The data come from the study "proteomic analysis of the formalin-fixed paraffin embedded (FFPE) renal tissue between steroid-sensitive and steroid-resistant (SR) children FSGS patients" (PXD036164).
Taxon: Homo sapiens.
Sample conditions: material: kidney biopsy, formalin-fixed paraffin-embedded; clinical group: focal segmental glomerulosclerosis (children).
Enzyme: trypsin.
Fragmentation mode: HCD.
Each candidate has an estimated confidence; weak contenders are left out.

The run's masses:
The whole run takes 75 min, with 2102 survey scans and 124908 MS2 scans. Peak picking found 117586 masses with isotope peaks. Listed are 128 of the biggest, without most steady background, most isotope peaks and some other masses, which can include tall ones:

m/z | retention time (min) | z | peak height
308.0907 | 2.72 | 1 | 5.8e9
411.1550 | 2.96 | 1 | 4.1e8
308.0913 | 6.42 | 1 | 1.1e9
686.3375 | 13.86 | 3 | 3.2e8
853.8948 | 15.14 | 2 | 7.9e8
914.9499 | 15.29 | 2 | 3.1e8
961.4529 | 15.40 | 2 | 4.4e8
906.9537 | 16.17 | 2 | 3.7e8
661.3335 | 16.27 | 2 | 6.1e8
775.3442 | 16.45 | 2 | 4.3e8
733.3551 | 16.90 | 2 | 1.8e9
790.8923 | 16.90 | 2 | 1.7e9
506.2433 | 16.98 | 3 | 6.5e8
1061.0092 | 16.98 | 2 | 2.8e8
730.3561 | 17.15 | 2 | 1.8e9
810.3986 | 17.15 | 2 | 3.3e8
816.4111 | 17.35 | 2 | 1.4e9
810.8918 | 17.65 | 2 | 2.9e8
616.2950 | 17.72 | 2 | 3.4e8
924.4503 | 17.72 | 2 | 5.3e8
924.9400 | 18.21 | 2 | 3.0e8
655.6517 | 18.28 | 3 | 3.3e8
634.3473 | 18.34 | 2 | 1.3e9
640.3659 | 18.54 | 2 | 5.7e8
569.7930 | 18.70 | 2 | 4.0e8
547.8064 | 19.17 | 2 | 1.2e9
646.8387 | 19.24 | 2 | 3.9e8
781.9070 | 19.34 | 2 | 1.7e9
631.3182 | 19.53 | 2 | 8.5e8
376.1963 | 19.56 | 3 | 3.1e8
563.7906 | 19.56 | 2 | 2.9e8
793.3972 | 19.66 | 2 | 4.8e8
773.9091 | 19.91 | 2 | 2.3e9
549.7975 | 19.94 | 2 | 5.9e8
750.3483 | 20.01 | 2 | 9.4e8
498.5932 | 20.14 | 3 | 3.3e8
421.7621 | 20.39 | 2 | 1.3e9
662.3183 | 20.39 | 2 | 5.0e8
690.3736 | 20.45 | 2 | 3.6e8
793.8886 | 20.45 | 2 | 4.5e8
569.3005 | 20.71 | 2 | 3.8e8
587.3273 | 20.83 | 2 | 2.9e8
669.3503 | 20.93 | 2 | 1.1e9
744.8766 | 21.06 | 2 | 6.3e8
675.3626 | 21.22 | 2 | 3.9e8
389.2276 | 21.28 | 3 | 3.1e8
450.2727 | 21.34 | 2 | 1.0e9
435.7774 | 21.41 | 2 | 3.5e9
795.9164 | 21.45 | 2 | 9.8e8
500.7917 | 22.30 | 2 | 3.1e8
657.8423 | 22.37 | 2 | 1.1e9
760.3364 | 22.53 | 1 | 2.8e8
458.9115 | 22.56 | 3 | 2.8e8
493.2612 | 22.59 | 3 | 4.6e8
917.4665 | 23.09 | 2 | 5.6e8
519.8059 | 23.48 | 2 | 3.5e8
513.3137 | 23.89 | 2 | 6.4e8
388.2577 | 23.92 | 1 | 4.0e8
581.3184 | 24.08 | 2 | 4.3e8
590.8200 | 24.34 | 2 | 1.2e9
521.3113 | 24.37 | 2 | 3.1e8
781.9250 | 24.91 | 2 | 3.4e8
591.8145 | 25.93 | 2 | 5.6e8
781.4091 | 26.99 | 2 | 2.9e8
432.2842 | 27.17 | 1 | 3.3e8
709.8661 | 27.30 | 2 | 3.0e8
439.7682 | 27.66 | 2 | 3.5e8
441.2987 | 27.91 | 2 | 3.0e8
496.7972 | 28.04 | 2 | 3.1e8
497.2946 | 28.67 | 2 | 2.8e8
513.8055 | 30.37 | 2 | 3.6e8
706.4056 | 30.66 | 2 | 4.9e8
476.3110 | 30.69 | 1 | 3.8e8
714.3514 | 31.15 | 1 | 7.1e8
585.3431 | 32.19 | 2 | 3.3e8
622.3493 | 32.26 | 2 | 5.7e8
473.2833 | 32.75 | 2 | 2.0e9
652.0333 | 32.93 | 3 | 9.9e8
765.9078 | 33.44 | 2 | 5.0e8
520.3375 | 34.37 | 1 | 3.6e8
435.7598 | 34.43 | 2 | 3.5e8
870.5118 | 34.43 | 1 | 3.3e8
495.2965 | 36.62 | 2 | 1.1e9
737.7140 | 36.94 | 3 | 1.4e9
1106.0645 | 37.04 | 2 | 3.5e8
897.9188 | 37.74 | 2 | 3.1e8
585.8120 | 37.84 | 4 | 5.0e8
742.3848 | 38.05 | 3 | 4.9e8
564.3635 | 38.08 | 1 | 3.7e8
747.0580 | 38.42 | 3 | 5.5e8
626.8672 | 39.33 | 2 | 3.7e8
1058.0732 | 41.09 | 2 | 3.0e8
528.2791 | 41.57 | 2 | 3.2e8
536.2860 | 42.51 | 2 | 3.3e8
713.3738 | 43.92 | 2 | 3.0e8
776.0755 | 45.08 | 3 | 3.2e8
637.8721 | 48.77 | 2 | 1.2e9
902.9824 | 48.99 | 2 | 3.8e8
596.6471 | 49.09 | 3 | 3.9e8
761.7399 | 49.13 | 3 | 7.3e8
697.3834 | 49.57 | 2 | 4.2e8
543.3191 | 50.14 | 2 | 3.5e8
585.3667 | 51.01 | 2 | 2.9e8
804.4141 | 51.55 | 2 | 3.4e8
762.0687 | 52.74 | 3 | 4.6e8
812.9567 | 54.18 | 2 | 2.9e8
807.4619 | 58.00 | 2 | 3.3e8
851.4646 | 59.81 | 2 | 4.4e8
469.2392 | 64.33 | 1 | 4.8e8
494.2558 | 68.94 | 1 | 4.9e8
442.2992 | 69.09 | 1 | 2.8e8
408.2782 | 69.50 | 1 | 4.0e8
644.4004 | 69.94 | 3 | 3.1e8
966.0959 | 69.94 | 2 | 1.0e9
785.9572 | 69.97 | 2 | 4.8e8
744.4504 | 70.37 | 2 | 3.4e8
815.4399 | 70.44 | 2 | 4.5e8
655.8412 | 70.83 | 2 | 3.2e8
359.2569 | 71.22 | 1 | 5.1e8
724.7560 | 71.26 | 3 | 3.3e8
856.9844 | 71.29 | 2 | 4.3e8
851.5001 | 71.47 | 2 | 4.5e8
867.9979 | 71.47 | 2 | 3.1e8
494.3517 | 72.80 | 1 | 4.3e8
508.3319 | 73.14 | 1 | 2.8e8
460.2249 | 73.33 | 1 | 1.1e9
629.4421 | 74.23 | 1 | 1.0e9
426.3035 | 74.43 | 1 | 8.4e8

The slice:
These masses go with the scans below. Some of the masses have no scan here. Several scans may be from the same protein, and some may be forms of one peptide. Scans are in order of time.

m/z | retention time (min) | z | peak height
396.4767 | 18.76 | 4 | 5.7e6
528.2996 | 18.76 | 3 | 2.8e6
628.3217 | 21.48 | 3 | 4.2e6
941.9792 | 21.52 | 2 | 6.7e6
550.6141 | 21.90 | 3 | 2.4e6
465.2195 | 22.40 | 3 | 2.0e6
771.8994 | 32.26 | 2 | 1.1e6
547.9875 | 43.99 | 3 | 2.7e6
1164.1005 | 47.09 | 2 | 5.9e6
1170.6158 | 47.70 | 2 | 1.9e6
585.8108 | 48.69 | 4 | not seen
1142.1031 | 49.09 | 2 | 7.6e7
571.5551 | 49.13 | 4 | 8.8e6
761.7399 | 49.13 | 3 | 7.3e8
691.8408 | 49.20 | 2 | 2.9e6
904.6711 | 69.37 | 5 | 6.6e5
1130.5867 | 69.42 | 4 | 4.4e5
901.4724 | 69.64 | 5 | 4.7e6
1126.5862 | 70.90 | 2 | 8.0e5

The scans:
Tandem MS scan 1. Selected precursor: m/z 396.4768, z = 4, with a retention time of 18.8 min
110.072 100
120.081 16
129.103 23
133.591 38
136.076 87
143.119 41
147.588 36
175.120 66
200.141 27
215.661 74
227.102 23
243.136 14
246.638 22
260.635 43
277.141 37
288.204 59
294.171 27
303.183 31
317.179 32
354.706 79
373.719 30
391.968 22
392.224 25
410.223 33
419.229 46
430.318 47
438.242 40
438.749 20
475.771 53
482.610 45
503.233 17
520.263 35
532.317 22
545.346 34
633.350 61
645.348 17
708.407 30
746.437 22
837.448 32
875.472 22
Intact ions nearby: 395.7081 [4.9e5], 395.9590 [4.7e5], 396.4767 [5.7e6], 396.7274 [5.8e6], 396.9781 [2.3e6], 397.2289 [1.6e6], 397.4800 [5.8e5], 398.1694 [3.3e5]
Annotated peaks: y1 at 175.12, y2 at 288.20, y3 at 430.32, y3++ at 215.66, y4 at 545.35, y5 at 708.41, y5++ at 354.71, y6 at 837.45, y6++ at 419.23, y7++ at 475.77, y8++ at 532.32, y11+++ at 482.61, b2 at 294.17, b2++ at 147.59, b4 at 520.26, b4++ at 260.64, b5 at 633.35, b5++ at 317.18, b6 at 746.44, b6++ at 373.72, b7 at 875.47, b7++ at 438.24, y6-H2O++ at 410.22, b2-NH3 at 277.14, b4-NH3 at 503.23, precursor-H2O++++ at 391.97, precursor-NH3++++ at 392.22, int. PE at 227.10, int. EL at 243.14, imm. H at 110.07, imm. Y at 136.08
Call: HRPELIEYDK(me)LR (high, 90%)
From: Alpha-actinin-4 (ACTN4, O43707)

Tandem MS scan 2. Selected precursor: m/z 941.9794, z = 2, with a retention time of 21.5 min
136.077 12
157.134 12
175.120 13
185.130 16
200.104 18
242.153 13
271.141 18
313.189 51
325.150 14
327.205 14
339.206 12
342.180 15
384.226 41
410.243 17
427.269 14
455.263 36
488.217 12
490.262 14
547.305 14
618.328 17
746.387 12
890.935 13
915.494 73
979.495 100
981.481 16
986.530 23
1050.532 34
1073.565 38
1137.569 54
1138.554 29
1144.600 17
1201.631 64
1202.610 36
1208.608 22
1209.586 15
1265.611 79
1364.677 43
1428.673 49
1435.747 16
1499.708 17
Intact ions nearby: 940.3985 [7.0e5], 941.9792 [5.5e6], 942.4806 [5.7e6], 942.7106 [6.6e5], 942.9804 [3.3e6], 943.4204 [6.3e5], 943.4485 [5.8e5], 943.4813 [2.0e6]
Annotated peaks: y1 at 175.12, y9 at 979.50, y10 at 1050.53, y11 at 1137.57, y12 at 1208.61, b2 at 185.13, b3 at 313.19, b4 at 384.23, b5 at 455.26, b6 at 618.33, b8 at 746.39, y9-CH4SO at 915.49, y10-CH4SO at 986.53, y11-CH4SO at 1073.57, y12-CH4SO at 1144.60, y13-CH4SO at 1201.63, a2 at 157.13, a5 at 427.27, int. QA at 200.10, int. LQ at 242.15, int. QAA at 271.14, imm. Y at 136.08
Call: ALQAAYGASAPSM(ox)TSATLR (very high, 99%)
From: Aldo-keto reductase family 7 member A3 (AKR7A3, O95154)

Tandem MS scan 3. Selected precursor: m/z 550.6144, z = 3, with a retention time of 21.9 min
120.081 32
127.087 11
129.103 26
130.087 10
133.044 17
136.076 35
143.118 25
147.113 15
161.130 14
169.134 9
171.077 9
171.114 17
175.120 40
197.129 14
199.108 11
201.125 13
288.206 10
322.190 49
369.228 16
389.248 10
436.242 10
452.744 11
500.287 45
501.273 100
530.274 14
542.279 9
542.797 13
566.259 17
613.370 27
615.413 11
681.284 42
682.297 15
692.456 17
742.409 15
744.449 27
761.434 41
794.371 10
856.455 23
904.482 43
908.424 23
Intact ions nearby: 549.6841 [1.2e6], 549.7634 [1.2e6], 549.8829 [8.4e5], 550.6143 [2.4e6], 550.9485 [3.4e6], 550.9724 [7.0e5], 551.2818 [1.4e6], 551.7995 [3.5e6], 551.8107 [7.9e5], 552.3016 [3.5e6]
Annotated peaks: y1 at 175.12, y2 at 322.19, y4 at 566.26, y5 at 681.28, y6 at 794.37, y7 at 908.42, b5 at 500.29, b6 at 613.37, b7 at 742.41, b8 at 856.46, b2-NH3 at 197.13, b3-H2O++ at 127.09, imm. F at 120.08
Call: K(me)AGTQIENIDEDFR (high, 85%) / something unlisted (very low, 15%)
From: Alpha-actinin-4 (ACTN4, O43707)

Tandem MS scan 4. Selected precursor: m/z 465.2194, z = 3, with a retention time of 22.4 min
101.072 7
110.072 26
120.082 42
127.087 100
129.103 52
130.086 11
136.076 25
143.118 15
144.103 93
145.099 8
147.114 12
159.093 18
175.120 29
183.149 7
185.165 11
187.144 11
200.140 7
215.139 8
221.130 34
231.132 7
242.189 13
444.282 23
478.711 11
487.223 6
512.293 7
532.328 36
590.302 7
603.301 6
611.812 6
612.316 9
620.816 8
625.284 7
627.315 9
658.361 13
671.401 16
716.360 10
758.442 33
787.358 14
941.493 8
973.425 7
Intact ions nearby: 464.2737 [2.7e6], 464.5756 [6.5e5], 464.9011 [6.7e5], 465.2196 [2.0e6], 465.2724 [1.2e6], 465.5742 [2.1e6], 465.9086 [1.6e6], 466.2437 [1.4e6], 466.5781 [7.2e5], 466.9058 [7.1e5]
Annotated peaks: y1 at 175.12, y4 at 512.29, y5 at 627.32, y6 at 787.36, y7 at 973.43, y7++ at 487.22, y7-NH3++ at 478.71, a2 at 221.13, imm. H at 110.07, imm. F at 120.08, imm. W at 159.09
Call: TFTAWC(cam)N(deam)SHLR (moderate, 75%) / something unlisted (very low, 25%)
From: Alpha-actinin-4 (ACTN4, O43707) (or a close relative), if the peptide is right

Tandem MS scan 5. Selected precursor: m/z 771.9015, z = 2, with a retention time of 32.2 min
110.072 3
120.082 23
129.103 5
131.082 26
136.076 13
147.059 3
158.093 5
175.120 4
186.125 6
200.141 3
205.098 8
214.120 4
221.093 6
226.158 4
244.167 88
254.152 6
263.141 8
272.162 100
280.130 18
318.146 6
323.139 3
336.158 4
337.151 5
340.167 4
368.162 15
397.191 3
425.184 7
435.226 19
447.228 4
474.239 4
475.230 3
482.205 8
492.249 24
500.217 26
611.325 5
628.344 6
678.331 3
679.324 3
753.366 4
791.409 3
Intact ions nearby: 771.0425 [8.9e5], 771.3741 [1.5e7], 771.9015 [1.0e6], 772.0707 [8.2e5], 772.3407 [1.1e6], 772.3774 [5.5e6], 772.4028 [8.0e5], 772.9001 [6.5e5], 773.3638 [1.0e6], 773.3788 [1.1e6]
Annotated peaks: none made
Call: unknown

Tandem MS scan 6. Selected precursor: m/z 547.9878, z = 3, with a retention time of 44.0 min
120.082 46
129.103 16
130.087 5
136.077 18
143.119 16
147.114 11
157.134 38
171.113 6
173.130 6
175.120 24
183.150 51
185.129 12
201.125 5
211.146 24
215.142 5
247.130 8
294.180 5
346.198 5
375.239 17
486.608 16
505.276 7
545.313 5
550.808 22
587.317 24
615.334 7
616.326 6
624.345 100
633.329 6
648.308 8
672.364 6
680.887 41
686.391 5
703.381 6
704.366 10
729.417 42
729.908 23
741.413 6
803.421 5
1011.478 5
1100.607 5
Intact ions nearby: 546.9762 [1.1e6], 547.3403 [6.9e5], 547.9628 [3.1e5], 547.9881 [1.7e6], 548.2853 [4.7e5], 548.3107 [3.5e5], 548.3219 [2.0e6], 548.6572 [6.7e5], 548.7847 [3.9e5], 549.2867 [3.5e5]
Annotated peaks: y1 at 175.12, y3 at 375.24, y5 at 587.32, y10 at 1100.61, y10++ at 550.81, y11++ at 624.35, y12++ at 680.89, y13+++ at 486.61, b2 at 185.13, y11-H2O++ at 615.33, a2 at 157.13, int. SL-CO at 173.13, int. IP-CO at 183.15, int. SL at 201.13, int. IP at 211.15, imm. F at 120.08
Call: AIPLFGNSLK(me)PDSLR (moderate, 75%) / something unlisted (very low, 25%)
From: Aldo-keto reductase family 7 member A3 (AKR7A3, O95154), if the peptide is right

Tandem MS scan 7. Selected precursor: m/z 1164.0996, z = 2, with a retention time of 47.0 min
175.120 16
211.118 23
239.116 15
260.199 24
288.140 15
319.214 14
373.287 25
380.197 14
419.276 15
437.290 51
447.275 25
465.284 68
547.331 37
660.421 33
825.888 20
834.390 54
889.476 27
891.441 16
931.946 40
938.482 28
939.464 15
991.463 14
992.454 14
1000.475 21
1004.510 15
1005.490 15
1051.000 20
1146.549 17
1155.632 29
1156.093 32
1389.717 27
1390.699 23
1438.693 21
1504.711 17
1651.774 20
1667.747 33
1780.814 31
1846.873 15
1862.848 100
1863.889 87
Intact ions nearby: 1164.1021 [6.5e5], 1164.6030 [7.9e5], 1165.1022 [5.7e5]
Annotated peaks: none made
Call: no peptide assigned

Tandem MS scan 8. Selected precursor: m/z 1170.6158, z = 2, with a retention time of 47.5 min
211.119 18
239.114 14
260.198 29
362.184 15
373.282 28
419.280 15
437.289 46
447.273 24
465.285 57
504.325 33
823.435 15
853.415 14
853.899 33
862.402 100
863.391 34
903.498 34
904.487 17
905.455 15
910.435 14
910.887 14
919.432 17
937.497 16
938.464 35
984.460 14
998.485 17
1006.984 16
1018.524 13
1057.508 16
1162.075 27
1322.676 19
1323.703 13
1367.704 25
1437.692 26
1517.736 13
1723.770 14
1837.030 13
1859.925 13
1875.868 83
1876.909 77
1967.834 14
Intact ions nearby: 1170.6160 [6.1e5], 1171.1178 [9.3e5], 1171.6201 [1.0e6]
Annotated peaks: y2 at 260.20, y3 at 373.28, y4 at 504.33, y7 at 903.50, y8 at 1018.52, y13 at 1517.74, y16++ at 938.46, y17++ at 1006.98, y18++ at 1057.51, b4 at 465.29, b7 at 823.44, b8 at 937.50, b12 at 1322.68, b13 at 1437.69, b15 at 1723.77, b15++ at 862.40, b17++ at 984.46, y17-NH3++ at 998.49, b4-H2O at 447.27, b15-H2O++ at 853.42, b15-NH3++ at 853.90, b16-NH3++ at 910.44, precursor-NH3++ at 1162.08, int. TH-CO at 211.12, int. TH at 239.11
Call: IITHPNFNGNTLDND(cam)IMLIK (moderate, 70%) / something unlisted (very low, 30%)
From: Trypsin (P00761, Sus scrofa), a common contaminant, if the peptide is right

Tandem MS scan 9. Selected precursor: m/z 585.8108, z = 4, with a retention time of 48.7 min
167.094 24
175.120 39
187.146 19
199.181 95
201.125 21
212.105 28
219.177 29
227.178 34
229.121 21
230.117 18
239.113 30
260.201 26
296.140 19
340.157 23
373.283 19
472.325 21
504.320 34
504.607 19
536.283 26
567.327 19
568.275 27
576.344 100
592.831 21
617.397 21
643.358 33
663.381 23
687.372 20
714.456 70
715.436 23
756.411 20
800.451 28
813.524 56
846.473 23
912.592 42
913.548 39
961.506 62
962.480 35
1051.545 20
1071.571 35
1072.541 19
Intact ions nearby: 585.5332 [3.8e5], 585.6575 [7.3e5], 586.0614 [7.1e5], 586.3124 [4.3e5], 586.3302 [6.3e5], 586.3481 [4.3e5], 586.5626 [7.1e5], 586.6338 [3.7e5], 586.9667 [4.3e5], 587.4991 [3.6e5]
Annotated peaks: y2 at 260.20, y3 at 373.28, y3++ at 187.15, y4 at 504.32, y5 at 617.40, y7 at 846.47, y8 at 961.51, b2 at 227.18, b9 at 1051.55, a2 at 199.18
Call: IITH(cam)PNFNGNTLDNDIMLIK (very low, 30%) / (cam)-IITHPNFNGNTLDNDIMLIK (very low, 5%) / something unlisted (moderate, 65%)
The peaks do not settle the modification site.
From: Trypsin (P00761, Sus scrofa), a common contaminant, if the peptide is right

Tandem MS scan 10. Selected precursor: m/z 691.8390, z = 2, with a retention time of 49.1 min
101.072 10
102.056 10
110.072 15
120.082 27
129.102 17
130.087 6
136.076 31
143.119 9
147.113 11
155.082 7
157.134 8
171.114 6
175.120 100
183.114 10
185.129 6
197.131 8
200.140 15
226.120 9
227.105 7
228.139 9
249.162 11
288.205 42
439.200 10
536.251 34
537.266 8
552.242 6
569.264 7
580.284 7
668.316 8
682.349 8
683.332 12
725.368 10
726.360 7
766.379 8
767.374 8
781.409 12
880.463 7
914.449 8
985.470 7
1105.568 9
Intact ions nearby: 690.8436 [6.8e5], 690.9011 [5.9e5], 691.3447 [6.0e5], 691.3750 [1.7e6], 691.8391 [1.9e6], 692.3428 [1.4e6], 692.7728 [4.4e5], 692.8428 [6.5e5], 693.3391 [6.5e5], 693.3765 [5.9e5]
Annotated peaks: y1 at 175.12, y2 at 288.21, y3 at 439.20, y4 at 536.25, b2 at 228.14, b5-H2O at 569.26, b6-H2O at 682.35, a1 at 101.07, a2 at 200.14, imm. E at 102.06, imm. F at 120.08
Call: QVETELFPC(triox)LR (high, 90%)
From: Aldo-keto reductase family 7 member A3 (AKR7A3, O95154) (or a close relative)

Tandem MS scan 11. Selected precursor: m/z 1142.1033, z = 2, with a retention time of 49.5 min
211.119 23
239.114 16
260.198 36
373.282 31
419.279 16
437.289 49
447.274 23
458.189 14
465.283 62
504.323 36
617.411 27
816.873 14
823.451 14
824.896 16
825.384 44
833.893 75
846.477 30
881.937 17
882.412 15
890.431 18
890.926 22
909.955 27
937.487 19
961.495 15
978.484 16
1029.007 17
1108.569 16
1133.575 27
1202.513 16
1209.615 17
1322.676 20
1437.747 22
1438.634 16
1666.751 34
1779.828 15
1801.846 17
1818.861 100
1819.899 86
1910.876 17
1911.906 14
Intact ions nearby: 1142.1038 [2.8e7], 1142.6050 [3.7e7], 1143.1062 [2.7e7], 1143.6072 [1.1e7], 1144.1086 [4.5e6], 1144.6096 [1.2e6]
Annotated peaks: y2 at 260.20, y3 at 373.28, y4 at 504.32, y5 at 617.41, y7 at 846.48, y8 at 961.50, y16++ at 909.96, y17++ at 978.48, y18++ at 1029.01, b4 at 465.28, b7 at 823.45, b8 at 937.49, b10 at 1108.57, b11 at 1209.62, b12 at 1322.68, b15 at 1666.75, b15++ at 833.89, b16++ at 890.43, b17 at 1910.88, y16-NH3 at 1801.85, b4-H2O at 447.27, b15-H2O++ at 824.90, b15-NH3++ at 825.38, b16-NH3++ at 881.94, a4 at 437.29, precursor-NH3++ at 1133.58, int. TH-CO at 211.12, int. TH at 239.11, int. LDND at 458.19, b16++ isotope at 890.93
Call: IITHPNFNGNTLDNDIMLIK (very high, 99%)
From: Trypsin (P00761, Sus scrofa), a common contaminant

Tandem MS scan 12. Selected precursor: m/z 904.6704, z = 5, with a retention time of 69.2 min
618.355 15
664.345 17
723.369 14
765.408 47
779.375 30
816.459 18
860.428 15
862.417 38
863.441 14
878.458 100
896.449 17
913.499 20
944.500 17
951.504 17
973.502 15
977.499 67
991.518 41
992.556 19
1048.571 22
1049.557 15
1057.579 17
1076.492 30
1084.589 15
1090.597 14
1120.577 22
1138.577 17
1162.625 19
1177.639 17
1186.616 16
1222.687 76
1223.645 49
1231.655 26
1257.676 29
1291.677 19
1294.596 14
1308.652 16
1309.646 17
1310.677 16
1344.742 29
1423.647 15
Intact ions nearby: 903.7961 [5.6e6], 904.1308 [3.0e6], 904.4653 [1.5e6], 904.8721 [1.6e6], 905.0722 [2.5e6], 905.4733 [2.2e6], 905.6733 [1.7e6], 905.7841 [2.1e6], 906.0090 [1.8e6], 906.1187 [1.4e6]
Annotated peaks: y8 at 977.50, y9 at 1090.60, b6 at 664.35, b7 at 779.38, b8 at 878.46, b9 at 991.52, b10 at 1120.58, y8-CH4SO at 913.50, b8-H2O at 860.43, b9-H2O at 973.50
Call: LGEHNIDVLEGNE(me)QFINAAK(me)IITHPNFNGNTLDNDIM(ox)LIK (very low, 20%) / LGEHNIDVLE(me)GNE(me)QFINAAKIITHPNFNGNTLDNDIM(ox)LIK (very low, 5%) / something unlisted (moderate, 75%)
The peaks do not settle the modification site.
From: Trypsin (P00761, Sus scrofa), a common contaminant, if the peptide is right

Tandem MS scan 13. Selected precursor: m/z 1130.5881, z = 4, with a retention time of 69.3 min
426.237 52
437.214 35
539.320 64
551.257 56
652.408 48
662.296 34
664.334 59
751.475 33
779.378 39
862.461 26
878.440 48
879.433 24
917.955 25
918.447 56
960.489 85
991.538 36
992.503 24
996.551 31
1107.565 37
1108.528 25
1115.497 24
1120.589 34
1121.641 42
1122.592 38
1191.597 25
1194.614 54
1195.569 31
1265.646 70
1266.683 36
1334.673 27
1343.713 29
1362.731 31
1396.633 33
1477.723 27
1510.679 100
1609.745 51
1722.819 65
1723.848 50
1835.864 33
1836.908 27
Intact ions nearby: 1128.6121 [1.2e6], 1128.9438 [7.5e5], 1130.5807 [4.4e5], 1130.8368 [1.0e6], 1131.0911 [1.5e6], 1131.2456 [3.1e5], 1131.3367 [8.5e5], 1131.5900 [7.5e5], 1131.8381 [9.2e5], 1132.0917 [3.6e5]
Annotated peaks: y7 at 862.46, y16++ at 917.96, b4 at 437.21, b5 at 551.26, b6 at 664.33, b7 at 779.38, b8 at 878.44, b9 at 991.54, b11 at 1191.60, b15 at 1723.85, b16 at 1836.91, y8-NH3 at 960.49, b23-H2O++ at 1265.65, b24-NH3++ at 1334.67
Call: LGEHNIDVLE(me)GNE(me)QFINAAKIITHPNFNGNTLDNDIM(ox)LIK (very low, 20%) / LGEHNIDVLE(me)GNEQFINAAK(me)IITHPNFNGNTLDNDIM(ox)LIK (very low, 10%) / something unlisted (moderate, 70%)
The peaks do not settle the modification site.
From: Trypsin (P00761, Sus scrofa), a common contaminant, if the peptide is right

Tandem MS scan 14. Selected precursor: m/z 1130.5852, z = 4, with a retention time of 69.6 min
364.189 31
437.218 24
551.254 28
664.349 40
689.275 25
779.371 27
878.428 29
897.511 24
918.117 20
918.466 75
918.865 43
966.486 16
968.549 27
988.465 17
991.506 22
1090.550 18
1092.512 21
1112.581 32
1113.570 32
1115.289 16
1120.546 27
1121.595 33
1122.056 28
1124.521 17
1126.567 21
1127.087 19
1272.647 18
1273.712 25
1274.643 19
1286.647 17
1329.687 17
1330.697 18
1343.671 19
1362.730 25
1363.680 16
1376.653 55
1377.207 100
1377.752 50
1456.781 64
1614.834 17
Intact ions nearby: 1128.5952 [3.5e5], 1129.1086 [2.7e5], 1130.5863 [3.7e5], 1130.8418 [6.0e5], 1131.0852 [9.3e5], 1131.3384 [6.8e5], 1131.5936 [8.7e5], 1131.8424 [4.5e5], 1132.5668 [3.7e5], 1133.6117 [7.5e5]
Annotated peaks: none made
Call: no confident match

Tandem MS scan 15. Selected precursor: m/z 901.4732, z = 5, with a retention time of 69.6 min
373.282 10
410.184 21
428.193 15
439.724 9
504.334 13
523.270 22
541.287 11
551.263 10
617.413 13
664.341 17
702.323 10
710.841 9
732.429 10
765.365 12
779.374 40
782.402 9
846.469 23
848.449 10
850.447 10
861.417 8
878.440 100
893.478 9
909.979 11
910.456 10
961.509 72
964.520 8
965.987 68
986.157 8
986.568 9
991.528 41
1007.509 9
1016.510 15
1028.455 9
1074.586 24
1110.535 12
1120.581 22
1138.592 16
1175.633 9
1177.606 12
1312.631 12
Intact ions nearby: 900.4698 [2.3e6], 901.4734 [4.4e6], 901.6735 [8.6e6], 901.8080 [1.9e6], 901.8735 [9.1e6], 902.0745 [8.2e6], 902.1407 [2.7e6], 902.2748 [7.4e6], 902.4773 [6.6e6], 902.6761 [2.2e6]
Annotated peaks: none made
Call: not identified

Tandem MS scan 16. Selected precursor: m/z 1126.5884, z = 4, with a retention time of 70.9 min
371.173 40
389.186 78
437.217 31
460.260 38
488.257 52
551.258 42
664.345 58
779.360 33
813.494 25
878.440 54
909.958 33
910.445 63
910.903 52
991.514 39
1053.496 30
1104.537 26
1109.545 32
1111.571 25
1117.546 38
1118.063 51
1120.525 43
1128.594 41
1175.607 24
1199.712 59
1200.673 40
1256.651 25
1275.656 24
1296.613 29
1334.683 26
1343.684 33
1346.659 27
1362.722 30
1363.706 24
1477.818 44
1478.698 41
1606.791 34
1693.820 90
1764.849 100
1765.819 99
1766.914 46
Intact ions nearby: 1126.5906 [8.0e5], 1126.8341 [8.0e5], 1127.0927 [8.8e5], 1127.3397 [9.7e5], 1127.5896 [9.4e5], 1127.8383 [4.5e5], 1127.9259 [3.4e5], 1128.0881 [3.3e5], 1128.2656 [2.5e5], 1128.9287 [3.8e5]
Annotated peaks: none made
Call: no confident match

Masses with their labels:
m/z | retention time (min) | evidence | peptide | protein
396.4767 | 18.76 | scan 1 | HRPELIEYDK(me)LR | ACTN4
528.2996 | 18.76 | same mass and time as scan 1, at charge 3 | HRPELIEYDK(me)LR | ACTN4
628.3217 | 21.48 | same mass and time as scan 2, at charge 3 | ALQAAYGASAPSM(ox)TSATLR | AKR7A3
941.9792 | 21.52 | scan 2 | ALQAAYGASAPSM(ox)TSATLR | AKR7A3
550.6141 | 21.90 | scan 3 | K(me)AGTQIENIDEDFR | ACTN4
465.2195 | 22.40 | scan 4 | TFTAWC(cam)N(deam)SHLR (uncertain) | ACTN4 (or a close relative), if the peptide is right
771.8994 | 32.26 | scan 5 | no label | -
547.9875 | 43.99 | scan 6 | AIPLFGNSLK(me)PDSLR (uncertain) | AKR7A3, if the peptide is right
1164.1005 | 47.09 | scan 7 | no label | -
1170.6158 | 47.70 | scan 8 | IITHPNFNGNTLDND(cam)IMLIK (uncertain) | Trypsin (P00761) of Sus scrofa, a contaminant, if the peptide is right
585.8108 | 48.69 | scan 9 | IITH(cam)PNFNGNTLDNDIMLIK (only a guess) | Trypsin (P00761) of Sus scrofa, a contaminant, if the peptide is right
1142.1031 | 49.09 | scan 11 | IITHPNFNGNTLDNDIMLIK | Trypsin (P00761) of Sus scrofa, a contaminant
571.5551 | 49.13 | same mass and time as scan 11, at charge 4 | IITHPNFNGNTLDNDIMLIK | Trypsin (P00761) of Sus scrofa, a contaminant
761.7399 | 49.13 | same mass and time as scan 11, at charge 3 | IITHPNFNGNTLDNDIMLIK | Trypsin (P00761) of Sus scrofa, a contaminant
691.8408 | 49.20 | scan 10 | QVETELFPC(triox)LR | AKR7A3 (or a close relative)
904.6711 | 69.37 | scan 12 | LGEHNIDVLEGNE(me)QFINAAK(me)IITHPNFNGNTLDNDIM(ox)LIK (only a guess) | Trypsin (P00761) of Sus scrofa, a contaminant, if the peptide is right
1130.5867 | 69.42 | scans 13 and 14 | LGEHNIDVLE(me)GNE(me)QFINAAKIITHPNFNGNTLDNDIM(ox)LIK (only a guess) | Trypsin (P00761) of Sus scrofa, a contaminant, if the peptide is right
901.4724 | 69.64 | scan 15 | no label | -
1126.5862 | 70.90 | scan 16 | no label | -

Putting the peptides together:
- Scans 1 and 3: 2 peptides of Alpha-actinin-4 (ACTN4, O43707). These scans cover residues 66-79 and 205-216 of its 911 residues. Scan 4 may belong here too.
- Scans 2 and 10: 2 peptides of Aldo-keto reductase family 7 member A3 (AKR7A3, O95154). These scans cover residues 178-188 and 251-269 of its 331 residues. 1 of the peptides could also come from a close relative. Scan 6 may belong here too.